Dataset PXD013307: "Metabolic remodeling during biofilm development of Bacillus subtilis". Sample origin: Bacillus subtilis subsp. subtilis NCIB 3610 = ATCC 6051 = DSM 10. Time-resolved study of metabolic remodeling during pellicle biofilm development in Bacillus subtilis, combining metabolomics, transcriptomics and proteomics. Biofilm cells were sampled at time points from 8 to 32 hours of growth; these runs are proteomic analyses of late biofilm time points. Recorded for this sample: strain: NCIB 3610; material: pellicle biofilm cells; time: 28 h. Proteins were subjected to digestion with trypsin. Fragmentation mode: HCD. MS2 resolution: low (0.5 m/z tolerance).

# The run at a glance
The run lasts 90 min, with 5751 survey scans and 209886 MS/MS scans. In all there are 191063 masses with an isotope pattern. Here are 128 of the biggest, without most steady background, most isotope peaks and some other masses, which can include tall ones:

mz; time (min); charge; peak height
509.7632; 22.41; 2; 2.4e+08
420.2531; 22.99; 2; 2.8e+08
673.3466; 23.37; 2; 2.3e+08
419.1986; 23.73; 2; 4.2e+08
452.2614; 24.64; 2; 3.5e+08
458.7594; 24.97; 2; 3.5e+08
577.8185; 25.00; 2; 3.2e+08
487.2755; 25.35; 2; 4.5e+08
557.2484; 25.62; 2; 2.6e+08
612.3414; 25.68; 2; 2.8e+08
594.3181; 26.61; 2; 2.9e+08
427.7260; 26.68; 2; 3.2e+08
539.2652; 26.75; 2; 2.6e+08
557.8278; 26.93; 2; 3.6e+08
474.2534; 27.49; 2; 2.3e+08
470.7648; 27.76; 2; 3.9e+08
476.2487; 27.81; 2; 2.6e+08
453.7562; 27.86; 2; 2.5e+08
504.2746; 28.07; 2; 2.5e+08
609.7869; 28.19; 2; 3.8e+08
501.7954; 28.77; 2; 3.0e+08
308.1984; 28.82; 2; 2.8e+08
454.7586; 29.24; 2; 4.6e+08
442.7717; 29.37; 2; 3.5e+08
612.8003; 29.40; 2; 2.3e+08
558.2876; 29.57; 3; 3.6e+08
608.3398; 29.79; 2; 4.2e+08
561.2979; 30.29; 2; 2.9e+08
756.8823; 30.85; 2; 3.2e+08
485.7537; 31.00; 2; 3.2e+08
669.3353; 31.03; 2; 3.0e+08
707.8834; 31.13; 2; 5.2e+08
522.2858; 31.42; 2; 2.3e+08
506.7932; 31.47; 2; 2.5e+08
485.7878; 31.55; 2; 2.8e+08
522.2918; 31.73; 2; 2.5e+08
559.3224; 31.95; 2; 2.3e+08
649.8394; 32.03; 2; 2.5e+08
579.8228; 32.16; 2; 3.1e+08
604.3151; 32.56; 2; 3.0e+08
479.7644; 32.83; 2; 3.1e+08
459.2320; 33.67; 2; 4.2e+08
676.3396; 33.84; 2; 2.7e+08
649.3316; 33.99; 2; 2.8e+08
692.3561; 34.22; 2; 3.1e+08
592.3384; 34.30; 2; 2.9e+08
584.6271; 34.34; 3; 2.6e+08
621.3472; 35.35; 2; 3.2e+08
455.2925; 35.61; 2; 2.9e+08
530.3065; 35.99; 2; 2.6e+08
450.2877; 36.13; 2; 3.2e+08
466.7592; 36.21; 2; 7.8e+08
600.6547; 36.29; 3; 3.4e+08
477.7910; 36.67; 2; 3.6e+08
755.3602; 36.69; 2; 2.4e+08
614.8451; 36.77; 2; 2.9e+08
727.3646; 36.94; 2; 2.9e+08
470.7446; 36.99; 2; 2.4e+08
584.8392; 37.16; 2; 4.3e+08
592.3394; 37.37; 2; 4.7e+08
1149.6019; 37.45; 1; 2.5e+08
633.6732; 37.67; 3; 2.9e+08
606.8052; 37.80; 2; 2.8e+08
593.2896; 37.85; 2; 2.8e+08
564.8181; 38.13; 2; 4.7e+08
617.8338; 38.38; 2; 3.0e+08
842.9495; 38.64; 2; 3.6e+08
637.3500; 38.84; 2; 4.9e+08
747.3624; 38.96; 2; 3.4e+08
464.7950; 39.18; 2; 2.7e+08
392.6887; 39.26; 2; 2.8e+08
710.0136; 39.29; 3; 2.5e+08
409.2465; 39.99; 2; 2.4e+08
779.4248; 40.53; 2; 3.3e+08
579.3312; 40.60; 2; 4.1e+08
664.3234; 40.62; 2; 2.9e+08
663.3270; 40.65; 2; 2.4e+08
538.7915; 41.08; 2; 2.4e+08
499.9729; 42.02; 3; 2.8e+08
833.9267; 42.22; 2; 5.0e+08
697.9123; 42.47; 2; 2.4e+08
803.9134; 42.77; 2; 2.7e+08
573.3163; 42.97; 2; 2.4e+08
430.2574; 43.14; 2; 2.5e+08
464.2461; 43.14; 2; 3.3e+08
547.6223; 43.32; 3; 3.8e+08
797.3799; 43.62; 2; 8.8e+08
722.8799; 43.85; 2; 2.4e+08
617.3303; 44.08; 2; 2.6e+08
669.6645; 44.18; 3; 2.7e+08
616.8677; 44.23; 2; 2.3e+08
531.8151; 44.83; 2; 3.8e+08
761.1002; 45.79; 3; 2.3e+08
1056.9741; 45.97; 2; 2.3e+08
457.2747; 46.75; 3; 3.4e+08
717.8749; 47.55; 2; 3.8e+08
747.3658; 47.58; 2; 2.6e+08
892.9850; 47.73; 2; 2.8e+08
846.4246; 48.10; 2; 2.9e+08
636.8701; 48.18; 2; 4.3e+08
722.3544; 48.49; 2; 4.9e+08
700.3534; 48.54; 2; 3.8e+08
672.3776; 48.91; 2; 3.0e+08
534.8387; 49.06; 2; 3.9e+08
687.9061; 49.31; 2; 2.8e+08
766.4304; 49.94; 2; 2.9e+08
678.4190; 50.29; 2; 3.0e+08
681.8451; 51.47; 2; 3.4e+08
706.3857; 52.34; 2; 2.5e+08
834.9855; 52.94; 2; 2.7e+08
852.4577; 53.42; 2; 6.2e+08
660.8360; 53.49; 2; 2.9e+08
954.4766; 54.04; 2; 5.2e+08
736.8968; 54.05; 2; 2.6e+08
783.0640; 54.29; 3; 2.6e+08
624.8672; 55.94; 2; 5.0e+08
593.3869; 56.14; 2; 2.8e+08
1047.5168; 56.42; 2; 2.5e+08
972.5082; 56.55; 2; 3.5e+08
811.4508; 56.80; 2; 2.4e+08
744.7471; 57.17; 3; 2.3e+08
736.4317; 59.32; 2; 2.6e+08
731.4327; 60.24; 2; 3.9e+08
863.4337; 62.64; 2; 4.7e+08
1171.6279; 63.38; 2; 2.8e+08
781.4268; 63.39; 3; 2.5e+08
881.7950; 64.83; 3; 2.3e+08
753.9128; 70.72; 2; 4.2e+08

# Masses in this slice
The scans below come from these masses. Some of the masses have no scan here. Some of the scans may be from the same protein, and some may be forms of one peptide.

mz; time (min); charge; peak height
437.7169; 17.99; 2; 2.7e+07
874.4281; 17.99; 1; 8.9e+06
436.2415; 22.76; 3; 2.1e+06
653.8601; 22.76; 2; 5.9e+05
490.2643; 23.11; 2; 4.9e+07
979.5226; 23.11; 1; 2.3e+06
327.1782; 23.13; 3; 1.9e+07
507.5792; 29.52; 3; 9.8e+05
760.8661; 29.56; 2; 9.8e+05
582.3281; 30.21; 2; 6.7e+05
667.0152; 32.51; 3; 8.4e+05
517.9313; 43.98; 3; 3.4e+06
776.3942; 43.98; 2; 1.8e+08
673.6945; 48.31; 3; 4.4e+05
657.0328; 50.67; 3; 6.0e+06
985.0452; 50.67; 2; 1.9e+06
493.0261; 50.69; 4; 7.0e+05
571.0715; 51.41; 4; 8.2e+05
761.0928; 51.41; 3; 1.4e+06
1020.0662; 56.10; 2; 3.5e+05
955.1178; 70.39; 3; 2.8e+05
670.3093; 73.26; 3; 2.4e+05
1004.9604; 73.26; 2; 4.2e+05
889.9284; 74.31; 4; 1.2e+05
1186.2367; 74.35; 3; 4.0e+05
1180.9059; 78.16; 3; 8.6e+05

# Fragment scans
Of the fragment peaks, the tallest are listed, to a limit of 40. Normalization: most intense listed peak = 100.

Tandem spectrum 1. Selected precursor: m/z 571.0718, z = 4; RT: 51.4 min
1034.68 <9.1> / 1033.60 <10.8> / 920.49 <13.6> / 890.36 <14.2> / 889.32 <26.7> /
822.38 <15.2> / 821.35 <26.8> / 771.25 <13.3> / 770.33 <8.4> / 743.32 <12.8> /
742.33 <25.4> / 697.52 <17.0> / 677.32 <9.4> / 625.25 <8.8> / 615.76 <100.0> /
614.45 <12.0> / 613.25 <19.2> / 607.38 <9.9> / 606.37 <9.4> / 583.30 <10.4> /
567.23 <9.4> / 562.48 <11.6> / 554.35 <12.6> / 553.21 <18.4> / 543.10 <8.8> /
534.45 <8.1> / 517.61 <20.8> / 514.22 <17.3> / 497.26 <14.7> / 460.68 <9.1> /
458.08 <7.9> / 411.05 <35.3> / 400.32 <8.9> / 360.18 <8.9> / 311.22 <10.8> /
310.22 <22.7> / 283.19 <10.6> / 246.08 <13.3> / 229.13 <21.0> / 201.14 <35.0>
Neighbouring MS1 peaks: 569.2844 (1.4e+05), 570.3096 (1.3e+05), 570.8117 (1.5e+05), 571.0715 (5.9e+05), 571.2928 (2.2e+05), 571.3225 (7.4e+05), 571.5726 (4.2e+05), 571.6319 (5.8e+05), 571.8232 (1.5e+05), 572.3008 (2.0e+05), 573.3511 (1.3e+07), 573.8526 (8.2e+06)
ID: KGTLNVEFYPVLVGSAFK[Butyryl]NK [0.55]; or anything else [0.45]
Marked peaks: 400.32 (b4) | 411.05 (y7²⁺ or y11³⁺) | 460.68 (y8²⁺) | 497.26 (b5-NH3) | 514.22 (b5) | 606.37 (y4) | 613.25 (b6) | 615.76 (y11²⁺ or b11-H2O²⁺) | 625.25 (b11²⁺) | 677.32 (y5) | 742.33 (b7) | 743.32 (b7 M+1) | 770.33 (y13²⁺) | 821.35 (y7) | 822.38 (y7 M+1) | 889.32 (b8) | 890.36 (b8 M+1) | 920.49 (y8) | 1033.60 (y9) | 1034.68 (y9 M+1)

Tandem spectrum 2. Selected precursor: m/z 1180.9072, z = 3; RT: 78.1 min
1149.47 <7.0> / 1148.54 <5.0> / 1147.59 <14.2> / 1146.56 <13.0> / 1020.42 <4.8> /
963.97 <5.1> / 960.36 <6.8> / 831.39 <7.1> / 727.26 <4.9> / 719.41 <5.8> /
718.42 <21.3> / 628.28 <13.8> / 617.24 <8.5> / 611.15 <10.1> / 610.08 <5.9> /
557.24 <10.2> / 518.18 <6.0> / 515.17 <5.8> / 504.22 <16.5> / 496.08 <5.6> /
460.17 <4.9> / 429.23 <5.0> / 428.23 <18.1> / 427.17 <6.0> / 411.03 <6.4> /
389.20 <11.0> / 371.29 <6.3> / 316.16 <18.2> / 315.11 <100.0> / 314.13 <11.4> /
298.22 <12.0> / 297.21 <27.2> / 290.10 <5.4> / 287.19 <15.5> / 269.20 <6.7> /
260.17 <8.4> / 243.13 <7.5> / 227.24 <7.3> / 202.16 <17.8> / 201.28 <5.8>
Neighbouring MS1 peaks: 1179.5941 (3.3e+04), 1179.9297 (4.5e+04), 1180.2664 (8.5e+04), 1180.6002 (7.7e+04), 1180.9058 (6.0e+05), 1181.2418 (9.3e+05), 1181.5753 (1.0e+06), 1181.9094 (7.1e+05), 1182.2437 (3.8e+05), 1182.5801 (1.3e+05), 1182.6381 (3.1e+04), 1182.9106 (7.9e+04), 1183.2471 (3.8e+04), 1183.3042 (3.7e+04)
ID: NSLIEAVC[Carbamidomethyl]ELDEELMDKYLEGEEITIDELK [0.99]
Marked peaks: 202.16 (b2) | 243.13 (y2-NH3) | 260.17 (y2) | 287.19 (a3) | 297.21 (b3-H2O) | 315.11 (b3) | 389.20 (y3) | 428.23 (b4) | 429.23 (b4 M+1) | 504.22 (y4) | 557.24 (b5) | 617.24 (y5) | 628.28 (b6) | 718.42 (y6) | 719.41 (y6 M+1) | 727.26 (b7) | 831.39 (y7) | 960.36 (y8) | 963.97 (y16²⁺) | 1146.56 (y10) | 1149.47 (y19²⁺)

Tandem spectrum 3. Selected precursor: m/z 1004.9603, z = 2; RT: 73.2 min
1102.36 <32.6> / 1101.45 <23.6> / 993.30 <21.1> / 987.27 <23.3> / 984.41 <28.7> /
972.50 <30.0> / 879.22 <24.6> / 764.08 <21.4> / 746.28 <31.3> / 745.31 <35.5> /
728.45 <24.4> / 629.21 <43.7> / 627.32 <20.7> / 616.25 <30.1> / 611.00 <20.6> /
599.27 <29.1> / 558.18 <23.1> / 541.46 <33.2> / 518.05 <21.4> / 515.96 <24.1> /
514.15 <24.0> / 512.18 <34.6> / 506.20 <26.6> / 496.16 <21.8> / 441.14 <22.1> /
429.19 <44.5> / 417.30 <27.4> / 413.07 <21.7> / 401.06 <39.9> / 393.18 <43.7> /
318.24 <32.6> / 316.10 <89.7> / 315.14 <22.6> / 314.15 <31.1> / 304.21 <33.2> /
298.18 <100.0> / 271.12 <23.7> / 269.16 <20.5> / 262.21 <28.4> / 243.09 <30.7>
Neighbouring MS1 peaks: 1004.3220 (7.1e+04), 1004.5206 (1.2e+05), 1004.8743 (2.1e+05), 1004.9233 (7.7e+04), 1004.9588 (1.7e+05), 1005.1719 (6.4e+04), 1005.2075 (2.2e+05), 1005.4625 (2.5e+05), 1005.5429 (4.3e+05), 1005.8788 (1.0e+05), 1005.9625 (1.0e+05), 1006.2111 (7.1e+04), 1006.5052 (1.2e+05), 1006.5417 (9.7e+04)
ID: N[Deamidated]SLIEAVC[Carbamidomethyl]ELDEELMDK [0.98]
Marked peaks: 262.21 (y2) | 298.18 (b3-H2O) | 316.10 (b3) | 393.18 (y3) | 429.19 (b4) | 506.20 (y4) | 558.18 (b5) | 629.21 (b6) | 728.45 (b7) | 764.08 (y6) | 879.22 (y7)

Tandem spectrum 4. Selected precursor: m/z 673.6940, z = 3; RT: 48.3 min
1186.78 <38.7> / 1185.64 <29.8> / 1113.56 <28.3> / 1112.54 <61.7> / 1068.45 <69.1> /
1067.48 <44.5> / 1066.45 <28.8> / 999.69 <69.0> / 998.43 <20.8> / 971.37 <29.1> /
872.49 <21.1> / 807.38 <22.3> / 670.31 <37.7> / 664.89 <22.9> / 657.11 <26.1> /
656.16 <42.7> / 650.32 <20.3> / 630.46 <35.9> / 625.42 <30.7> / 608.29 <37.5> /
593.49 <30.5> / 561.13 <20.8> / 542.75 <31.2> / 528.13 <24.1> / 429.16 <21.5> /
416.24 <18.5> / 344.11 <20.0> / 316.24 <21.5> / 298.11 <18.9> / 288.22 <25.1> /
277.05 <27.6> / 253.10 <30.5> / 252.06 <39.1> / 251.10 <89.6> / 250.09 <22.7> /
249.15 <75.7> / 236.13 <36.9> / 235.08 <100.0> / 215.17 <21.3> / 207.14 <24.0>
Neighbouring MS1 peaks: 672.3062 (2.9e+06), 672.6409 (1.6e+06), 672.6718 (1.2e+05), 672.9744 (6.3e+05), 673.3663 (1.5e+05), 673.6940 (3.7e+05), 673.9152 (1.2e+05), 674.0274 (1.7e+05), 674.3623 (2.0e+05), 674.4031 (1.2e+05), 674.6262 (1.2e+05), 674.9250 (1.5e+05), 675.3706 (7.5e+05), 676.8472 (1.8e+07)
ID: unknown

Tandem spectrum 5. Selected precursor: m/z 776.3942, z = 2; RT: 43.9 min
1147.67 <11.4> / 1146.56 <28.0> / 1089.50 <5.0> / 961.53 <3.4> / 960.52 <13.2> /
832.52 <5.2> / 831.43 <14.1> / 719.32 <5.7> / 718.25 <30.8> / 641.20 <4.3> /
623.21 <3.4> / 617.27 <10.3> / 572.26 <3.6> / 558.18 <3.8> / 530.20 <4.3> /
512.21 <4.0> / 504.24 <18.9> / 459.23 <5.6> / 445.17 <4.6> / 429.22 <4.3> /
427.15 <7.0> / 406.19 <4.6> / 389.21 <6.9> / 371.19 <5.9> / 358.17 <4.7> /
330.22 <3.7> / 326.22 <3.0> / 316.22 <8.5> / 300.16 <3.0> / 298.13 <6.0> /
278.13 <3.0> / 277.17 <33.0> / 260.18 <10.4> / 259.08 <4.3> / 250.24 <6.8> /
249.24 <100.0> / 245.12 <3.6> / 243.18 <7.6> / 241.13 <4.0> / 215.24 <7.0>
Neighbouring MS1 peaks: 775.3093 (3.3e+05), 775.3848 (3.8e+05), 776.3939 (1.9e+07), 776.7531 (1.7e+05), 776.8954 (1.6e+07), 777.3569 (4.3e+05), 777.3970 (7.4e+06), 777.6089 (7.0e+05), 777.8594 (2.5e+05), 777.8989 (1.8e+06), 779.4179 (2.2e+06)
Relative to scan 2, this peptide measures about 1988.93 Da lighter. Shared peaks include that scan's y2, y3, y4, y5, y6, y7, y8 and y10.
ID: YLEGEEITIDELK [0.99]
Marked peaks: 243.18 (y2-NH3) | 249.24 (a2) | 259.08 (b2-H2O) | 260.18 (y2) | 277.17 (b2) | 371.19 (y3-H2O) | 389.21 (y3) | 406.19 (b3) | 445.17 (b4-H2O) | 504.24 (y4) | 617.27 (y5) | 718.25 (y6) | 719.32 (y6 M+1) | 831.43 (y7) | 832.52 (y7 M+1) | 960.52 (y8) | 961.53 (y8 M+1) | 1089.50 (y9) | 1146.56 (y10) | 1147.67 (y10 M+1)

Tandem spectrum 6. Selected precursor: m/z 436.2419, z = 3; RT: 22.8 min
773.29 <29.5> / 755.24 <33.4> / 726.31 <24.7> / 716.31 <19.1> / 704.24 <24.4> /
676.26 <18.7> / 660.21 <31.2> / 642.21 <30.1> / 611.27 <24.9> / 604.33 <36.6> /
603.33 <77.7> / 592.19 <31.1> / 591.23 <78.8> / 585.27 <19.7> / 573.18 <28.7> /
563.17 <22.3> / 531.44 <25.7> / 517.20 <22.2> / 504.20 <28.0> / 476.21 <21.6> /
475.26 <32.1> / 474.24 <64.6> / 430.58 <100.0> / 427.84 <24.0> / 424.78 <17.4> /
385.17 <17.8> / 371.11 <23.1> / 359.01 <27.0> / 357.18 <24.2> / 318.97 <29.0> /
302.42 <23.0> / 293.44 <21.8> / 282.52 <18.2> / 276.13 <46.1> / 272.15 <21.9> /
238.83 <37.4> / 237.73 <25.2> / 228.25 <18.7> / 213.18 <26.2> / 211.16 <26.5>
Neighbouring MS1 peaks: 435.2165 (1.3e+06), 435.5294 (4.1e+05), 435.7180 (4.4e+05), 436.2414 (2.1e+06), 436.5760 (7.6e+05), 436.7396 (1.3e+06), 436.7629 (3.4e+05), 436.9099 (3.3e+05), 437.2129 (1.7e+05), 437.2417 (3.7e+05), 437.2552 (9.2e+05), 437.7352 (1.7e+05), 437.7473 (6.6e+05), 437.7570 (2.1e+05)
ID: AREFSLEK[Butyryl]TR [0.90]
Marked peaks: 237.73 (y3²⁺) | 276.13 (y2) | 357.18 (b3) | 359.01 (y5²⁺) | 430.58 (p-H2O³⁺) | 474.24 (y3) | 504.20 (b4) | 573.18 (b5-H2O) | 585.27 (y4-H2O) | 591.23 (b5) | 592.19 (b5 M+1) | 603.33 (y4) | 604.33 (y4 M+1) | 704.24 (b6) | 716.31 (y5)

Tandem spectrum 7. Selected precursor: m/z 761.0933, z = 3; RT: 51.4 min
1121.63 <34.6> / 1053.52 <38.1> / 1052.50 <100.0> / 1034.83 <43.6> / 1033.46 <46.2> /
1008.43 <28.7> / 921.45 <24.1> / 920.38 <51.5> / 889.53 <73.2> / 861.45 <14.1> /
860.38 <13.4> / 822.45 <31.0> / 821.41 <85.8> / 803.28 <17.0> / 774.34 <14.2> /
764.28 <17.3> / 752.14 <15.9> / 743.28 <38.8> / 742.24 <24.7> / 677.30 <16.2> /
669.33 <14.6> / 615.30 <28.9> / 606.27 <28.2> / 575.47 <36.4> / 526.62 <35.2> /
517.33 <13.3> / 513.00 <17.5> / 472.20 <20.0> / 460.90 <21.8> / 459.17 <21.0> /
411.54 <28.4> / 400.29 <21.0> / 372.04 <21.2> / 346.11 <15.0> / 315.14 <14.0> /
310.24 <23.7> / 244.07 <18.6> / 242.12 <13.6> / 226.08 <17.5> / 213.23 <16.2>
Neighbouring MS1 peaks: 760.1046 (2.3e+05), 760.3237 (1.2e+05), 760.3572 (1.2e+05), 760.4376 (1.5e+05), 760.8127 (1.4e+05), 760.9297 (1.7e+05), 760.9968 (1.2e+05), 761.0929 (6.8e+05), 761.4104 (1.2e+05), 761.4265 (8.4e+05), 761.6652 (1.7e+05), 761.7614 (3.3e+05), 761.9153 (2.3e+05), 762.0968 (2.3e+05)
ID: KGTLNVEFYPVLVGSAFK[Butyryl]NK [0.90]
Marked peaks: 244.07 (y2-NH3) | 400.29 (b4) | 459.17 (y3) | 460.90 (y8²⁺) | 517.33 (y9²⁺) | 526.62 (b9²⁺) | 575.47 (b10²⁺) | 606.27 (y4) | 615.30 (y11²⁺) | 677.30 (y5) | 742.24 (b7) | 764.28 (y6) | 803.28 (y7-H2O or b15²⁺) | 821.41 (y7) | 822.45 (y7 M+1) | 861.45 (a8) | 889.53 (b8) | 920.38 (y8) | 921.45 (y8 M+1) | 1033.46 (y9) | 1052.50 (b9) | 1053.52 (b9 M+1)

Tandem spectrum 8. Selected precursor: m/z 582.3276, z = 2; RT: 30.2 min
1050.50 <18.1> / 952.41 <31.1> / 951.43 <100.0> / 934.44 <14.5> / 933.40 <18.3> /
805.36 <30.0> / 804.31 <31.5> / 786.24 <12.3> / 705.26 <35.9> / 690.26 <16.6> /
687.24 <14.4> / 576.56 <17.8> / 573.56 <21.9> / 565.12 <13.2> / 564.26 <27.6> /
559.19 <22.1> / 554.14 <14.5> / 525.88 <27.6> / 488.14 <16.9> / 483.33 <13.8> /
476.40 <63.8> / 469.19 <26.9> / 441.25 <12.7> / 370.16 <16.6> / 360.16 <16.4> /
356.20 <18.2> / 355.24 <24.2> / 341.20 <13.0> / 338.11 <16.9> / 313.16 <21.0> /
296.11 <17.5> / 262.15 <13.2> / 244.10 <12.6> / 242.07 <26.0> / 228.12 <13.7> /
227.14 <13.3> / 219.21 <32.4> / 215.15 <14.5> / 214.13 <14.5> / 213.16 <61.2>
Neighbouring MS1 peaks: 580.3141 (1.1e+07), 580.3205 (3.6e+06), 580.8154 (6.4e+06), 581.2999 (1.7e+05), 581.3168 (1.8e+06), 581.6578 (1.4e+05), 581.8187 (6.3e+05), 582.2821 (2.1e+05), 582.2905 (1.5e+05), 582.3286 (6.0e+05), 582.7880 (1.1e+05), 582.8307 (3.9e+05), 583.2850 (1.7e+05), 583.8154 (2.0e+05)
ID: IVFVNK[Butyryl]MDK [0.75]; or IVFVNKMDK[Butyryl] [0.05]; or anything else [0.20]
Localization is not certain.
Marked peaks under the best match: 213.16 (b2) | 244.10 (y2-H2O) | 262.15 (y2) | 296.11 (y4²⁺) | 360.16 (b3) | 441.25 (b4-H2O) | 476.40 (y7²⁺) | 525.88 (y8²⁺) | 573.56 (p-H2O²⁺) | 687.24 (y5-H2O) | 705.26 (y5) | 804.31 (y6) | 933.40 (y7-H2O) | 951.43 (y7) | 952.41 (y7 M+1) | 1050.50 (y8)

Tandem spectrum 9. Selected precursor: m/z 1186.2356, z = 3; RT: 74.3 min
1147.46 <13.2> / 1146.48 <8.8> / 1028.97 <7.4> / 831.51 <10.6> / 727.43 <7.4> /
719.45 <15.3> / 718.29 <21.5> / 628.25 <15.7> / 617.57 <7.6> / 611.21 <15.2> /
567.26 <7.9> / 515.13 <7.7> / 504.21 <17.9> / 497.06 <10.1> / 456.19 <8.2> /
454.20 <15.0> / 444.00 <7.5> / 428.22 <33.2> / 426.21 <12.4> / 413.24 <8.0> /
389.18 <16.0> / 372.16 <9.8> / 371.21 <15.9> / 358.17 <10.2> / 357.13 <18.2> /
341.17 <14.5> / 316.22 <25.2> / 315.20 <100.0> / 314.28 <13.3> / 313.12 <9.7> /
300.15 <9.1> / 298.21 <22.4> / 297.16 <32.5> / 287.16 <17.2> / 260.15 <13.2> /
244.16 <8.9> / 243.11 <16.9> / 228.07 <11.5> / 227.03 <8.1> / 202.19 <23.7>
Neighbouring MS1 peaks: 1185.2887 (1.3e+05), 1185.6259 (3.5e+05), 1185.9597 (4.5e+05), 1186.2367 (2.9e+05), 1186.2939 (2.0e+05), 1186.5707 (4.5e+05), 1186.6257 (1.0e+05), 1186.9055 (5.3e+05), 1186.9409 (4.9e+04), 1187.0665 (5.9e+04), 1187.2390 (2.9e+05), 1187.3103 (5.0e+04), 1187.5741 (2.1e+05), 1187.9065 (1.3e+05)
Against scan 2, the neutral mass is about 15.99 Da heavier. The peaks in common include scan 2's b6, b7, y2, y3, y4, y6, y7 and y10.
ID: NSLIEAVC[Carbamidomethyl]ELDEELM[Oxidation]DKYLEGEEITIDELK [0.90]
Marked peaks: 202.19 (b2) | 243.11 (y2-NH3) | 260.15 (y2) | 287.16 (a3) | 297.16 (b3-H2O) | 315.20 (b3) | 371.21 (y3-H2O) | 389.18 (y3) | 428.22 (b4) | 504.21 (y4) | 611.21 (b6-NH3) | 628.25 (b6) | 718.29 (y6) | 727.43 (b7) | 831.51 (y7) | 1146.48 (y10)

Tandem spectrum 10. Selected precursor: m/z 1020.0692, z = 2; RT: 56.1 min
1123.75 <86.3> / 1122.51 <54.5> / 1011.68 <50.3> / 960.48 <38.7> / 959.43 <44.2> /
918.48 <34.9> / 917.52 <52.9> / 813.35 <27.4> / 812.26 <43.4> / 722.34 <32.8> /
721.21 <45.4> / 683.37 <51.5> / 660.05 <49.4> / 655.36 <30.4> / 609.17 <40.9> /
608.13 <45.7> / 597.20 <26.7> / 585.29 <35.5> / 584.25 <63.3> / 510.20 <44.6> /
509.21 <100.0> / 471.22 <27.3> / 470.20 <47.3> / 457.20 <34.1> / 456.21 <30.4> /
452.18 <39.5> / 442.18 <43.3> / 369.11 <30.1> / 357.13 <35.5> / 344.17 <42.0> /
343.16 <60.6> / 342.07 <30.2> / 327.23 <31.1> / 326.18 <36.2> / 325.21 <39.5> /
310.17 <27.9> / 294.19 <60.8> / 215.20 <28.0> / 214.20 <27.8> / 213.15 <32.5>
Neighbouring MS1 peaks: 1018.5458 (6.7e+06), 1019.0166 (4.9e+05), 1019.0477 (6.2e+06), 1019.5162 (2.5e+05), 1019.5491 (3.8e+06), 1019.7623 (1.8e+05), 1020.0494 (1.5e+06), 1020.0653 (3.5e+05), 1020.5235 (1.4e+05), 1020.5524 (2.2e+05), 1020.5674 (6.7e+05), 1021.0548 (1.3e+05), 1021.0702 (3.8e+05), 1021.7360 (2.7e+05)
ID: K[Butyryl]GTLNVEFYPVLVGSAFK [0.60]; or anything else [0.40]
Marked peaks: 294.19 (y2) | 357.13 (b3) | 442.18 (a4) | 452.18 (y4) | 470.20 (b4) | 509.21 (y5) | 510.20 (y5 M+1) | 584.25 (b5) | 608.13 (y6) | 655.36 (a6) | 683.37 (b6) | 721.21 (y7) | 812.26 (b7) | 813.35 (b7 M+1) | 917.52 (y9) | 918.48 (y9 M+1) | 959.43 (b8) | 1122.51 (b9)

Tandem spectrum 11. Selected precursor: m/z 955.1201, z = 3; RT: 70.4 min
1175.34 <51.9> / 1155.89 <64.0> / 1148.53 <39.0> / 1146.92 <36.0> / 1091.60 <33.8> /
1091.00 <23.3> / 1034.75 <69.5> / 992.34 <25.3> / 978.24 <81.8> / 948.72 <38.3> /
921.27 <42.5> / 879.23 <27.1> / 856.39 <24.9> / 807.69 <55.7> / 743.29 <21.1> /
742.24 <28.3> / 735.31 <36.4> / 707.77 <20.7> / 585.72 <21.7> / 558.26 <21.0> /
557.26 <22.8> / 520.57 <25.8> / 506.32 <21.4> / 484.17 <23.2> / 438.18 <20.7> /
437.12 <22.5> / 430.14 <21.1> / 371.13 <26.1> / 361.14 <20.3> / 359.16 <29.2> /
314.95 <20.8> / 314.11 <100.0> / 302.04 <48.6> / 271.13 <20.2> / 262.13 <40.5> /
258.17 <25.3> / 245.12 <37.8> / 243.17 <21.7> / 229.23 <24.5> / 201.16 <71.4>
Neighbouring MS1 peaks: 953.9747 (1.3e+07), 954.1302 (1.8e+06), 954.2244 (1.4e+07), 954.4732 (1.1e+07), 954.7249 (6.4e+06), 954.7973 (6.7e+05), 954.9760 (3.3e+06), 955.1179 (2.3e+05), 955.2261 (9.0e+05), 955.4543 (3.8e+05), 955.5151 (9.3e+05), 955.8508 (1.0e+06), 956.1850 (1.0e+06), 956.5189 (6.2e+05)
Against scan 3, the neutral mass is about 854.43 Da heavier. Shared peaks include that scan's y2, y4 and y7.
ID: EQAEELRNSLIEAVC[Carbamidomethyl]ELDEELMDK [0.90]
Marked peaks: 258.17 (b2) | 262.13 (y2) | 430.14 (a4) | 506.32 (y4) | 585.72 (b10²⁺) | 742.24 (b13²⁺) | 856.39 (b7) | 879.23 (y7) | 992.34 (y8)

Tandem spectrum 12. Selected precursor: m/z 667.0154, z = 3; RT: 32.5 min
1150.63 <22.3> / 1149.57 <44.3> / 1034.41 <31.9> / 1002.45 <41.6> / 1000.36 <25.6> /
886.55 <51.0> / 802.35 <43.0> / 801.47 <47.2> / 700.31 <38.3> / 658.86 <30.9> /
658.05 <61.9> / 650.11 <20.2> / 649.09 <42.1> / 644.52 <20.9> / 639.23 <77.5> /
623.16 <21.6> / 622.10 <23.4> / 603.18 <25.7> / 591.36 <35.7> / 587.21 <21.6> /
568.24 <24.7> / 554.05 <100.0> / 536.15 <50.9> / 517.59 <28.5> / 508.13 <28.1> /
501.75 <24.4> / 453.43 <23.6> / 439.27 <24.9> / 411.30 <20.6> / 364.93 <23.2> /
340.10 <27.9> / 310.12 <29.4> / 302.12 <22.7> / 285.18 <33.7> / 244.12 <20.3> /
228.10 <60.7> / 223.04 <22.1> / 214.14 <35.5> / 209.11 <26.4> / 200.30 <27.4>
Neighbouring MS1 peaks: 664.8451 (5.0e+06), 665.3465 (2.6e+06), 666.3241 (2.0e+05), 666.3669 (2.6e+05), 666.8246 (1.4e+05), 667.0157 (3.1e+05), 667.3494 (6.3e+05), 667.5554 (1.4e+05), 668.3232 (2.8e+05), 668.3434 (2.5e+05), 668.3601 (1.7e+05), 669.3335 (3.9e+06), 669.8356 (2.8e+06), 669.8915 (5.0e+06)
ID: none found

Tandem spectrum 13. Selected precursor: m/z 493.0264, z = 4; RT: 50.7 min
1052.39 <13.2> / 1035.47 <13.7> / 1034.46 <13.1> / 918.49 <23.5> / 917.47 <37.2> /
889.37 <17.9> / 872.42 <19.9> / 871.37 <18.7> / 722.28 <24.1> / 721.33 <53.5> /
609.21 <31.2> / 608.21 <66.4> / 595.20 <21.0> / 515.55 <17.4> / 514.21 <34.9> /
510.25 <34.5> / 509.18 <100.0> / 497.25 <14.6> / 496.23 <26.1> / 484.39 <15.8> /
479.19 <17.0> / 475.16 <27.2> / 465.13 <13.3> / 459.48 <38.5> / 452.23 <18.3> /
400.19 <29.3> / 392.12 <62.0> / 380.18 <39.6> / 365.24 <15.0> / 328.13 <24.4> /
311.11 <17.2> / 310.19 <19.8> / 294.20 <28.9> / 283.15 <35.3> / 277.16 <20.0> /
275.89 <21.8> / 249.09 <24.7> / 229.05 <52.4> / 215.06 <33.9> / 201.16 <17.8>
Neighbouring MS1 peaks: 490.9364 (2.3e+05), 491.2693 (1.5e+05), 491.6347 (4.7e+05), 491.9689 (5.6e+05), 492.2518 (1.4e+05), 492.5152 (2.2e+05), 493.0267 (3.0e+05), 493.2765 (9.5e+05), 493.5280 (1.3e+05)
Relative to scan 7, this peptide measures about 312.18 Da lighter. Recurring here: scan 7's b4, b8 and b9. Moved by the same mass: scan 7's y4 to 294.20 (y2 here), y5 to 365.24 (y3 here), y6 to 452.23 (y4 here), y7 to 509.18 (y5 here), y8 to 608.21 (y6 here).
ID: KGTLNVEFYPVLVGSAFK [0.99]
Marked peaks: 277.16 (y2-NH3) | 294.20 (y2) | 365.24 (y3) | 400.19 (b4) | 452.23 (y4) | 459.48 (y9²⁺) | 496.23 (b5-H2O) | 509.18 (y5) | 510.25 (y5 M+1) | 514.21 (b5) | 595.20 (b6-H2O) | 608.21 (y6) | 609.21 (y6 M+1) | 721.33 (y7) | 722.28 (y7 M+1) | 871.37 (b8-H2O) | 872.42 (b8-NH3) | 889.37 (b8) | 917.47 (y9) | 918.49 (y9 M+1) | 1034.46 (b9-H2O) | 1035.47 (b9-NH3) | 1052.39 (b9)

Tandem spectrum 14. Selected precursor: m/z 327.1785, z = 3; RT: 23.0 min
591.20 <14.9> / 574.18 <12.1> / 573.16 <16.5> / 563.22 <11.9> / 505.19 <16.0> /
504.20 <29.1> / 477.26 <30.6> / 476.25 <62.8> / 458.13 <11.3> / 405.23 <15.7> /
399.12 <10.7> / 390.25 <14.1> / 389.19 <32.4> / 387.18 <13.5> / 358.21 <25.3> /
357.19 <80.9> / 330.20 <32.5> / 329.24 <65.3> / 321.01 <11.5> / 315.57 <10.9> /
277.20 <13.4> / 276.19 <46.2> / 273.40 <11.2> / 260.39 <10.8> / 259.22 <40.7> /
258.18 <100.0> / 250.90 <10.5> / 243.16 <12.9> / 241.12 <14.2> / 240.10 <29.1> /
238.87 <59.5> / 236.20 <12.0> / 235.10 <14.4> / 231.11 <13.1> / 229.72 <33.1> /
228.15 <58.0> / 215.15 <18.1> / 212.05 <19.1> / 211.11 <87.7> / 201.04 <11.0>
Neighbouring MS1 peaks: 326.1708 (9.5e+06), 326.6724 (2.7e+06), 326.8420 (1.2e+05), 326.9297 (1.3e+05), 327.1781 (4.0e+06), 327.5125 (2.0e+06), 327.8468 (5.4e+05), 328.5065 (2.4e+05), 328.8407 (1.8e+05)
Relative to scan 6, this peptide measures about 327.19 Da lighter. Recurring here: scan 6's b3, b4 and b5. Moved by the same mass: scan 6's y4 to 276.19 (y2 here), y5 to 389.19 (y3 here).
ID: AREFSLEK [0.98]
Marked peaks: 211.11 (b2-NH3) | 228.15 (b2) | 238.87 (y4²⁺) | 276.19 (y2) | 329.24 (a3) | 357.19 (b3) | 358.21 (b3 M+1) | 389.19 (y3) | 476.25 (y4) | 504.20 (b4) | 591.20 (b5)

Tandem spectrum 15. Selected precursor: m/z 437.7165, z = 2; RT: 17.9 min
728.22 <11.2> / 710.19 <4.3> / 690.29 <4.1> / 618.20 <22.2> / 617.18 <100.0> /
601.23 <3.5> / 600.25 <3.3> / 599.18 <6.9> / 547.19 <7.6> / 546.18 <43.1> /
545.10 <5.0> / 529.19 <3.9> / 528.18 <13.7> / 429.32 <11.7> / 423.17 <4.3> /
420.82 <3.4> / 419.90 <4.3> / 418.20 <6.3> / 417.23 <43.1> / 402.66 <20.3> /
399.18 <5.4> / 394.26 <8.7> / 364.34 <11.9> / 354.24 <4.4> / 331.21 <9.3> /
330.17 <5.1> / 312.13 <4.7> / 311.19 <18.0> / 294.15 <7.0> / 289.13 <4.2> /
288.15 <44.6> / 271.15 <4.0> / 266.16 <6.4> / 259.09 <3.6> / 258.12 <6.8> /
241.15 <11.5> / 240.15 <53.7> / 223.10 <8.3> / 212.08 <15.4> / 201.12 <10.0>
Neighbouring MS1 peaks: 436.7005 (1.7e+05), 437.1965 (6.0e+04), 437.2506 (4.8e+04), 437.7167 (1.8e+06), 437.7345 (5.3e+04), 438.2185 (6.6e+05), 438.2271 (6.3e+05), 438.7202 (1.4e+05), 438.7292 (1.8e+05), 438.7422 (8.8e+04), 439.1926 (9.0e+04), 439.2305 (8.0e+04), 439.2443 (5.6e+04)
ID: EQAEELR [0.85]; or anything else [0.15]
Marked peaks: 240.15 (b2-H2O) | 258.12 (b2) | 271.15 (y2-NH3) | 288.15 (y2) | 311.19 (b3-H2O) | 364.34 (y6-H2O²⁺) | 399.18 (y3-H2O) | 417.23 (y3) | 418.20 (y3 M+1) | 528.18 (y4-H2O) | 546.18 (y4) | 547.19 (y4 M+1) | 599.18 (y5-H2O) | 617.18 (y5) | 618.20 (y5 M+1) | 728.22 (y6-NH3)

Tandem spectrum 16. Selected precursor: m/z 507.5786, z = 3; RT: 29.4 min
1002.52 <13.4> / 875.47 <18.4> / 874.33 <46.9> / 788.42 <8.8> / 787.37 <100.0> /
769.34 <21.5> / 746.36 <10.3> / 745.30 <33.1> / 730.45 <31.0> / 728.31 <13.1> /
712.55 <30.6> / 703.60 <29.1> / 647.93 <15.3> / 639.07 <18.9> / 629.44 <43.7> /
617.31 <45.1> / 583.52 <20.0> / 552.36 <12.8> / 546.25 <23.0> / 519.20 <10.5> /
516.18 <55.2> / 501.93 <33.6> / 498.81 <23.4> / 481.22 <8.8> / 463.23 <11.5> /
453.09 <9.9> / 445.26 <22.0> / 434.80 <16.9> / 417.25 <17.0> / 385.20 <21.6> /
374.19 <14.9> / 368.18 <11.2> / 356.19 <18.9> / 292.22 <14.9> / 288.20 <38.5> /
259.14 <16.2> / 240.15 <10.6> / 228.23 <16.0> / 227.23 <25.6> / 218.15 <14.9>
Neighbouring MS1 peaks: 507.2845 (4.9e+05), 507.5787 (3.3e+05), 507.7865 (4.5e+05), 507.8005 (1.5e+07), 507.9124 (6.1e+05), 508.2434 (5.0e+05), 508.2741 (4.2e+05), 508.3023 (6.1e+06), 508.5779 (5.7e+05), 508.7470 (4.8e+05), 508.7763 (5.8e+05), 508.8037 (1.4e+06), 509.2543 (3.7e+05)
Relative to scan 15, the neutral mass is about 646.30 Da heavier. The peaks in common include scan 15's y2, y3, y4 and y5.
ID: PEEYKEQAEELR [0.99]
Marked peaks: 227.23 (b2) | 288.20 (y2) | 356.19 (b3) | 417.25 (y3) | 453.09 (b7²⁺) | 519.20 (b4) | 546.25 (y4) | 583.52 (y9²⁺) | 617.31 (y5) | 647.93 (y10²⁺) | 712.55 (y11²⁺) | 728.31 (y6-NH3) | 745.30 (y6) | 746.36 (y6 M+1) | 874.33 (y7) | 875.47 (y7 M+1) | 1002.52 (y8)

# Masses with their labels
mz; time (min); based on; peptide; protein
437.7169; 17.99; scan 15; EQAEELR; fusA
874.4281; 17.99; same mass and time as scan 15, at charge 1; EQAEELR; fusA
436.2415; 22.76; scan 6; AREFSLEK[Butyryl]TR; fusA
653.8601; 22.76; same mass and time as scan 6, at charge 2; AREFSLEK[Butyryl]TR; fusA
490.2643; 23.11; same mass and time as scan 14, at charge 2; AREFSLEK; fusA
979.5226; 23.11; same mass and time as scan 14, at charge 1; AREFSLEK; fusA
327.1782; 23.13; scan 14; AREFSLEK; fusA
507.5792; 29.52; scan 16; PEEYKEQAEELR; fusA
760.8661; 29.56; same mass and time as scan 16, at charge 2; PEEYKEQAEELR; fusA
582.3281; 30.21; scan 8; IVFVNK[Butyryl]MDK (site uncertain); fusA
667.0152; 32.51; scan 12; unlabelled; -
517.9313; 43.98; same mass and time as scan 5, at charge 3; YLEGEEITIDELK; fusA
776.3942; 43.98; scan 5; YLEGEEITIDELK; fusA
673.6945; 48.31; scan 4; unlabelled; -
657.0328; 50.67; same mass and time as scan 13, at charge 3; KGTLNVEFYPVLVGSAFK; fusA
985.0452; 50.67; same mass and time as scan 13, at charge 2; KGTLNVEFYPVLVGSAFK; fusA
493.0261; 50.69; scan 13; KGTLNVEFYPVLVGSAFK; fusA
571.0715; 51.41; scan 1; KGTLNVEFYPVLVGSAFK[Butyryl]NK (uncertain); fusA, if the peptide is right
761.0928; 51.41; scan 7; KGTLNVEFYPVLVGSAFK[Butyryl]NK; fusA
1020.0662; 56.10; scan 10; K[Butyryl]GTLNVEFYPVLVGSAFK (uncertain); fusA, if the peptide is right
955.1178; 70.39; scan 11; EQAEELRNSLIEAVC[Carbamidomethyl]ELDEELMDK; fusA
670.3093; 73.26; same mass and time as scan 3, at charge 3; N[Deamidated]SLIEAVC[Carbamidomethyl]ELDEELMDK; fusA
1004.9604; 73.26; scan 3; N[Deamidated]SLIEAVC[Carbamidomethyl]ELDEELMDK; fusA
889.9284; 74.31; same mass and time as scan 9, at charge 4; NSLIEAVC[Carbamidomethyl]ELDEELM[Oxidation]DKYLEGEEITIDELK; fusA
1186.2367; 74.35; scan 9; NSLIEAVC[Carbamidomethyl]ELDEELM[Oxidation]DKYLEGEEITIDELK; fusA
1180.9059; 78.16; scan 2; NSLIEAVC[Carbamidomethyl]ELDEELMDKYLEGEEITIDELK; fusA

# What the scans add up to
- Scans 2, 3, 5, 6, 7, 8, 9, 11, 13, 14, 15 and 16: 11 peptides of Elongation factor G (fusA, P80868). These scans cover residues 2-11, 131-139, 200-241 and 246-265 of its 692 residues. Scans 1 and 10 may belong here too.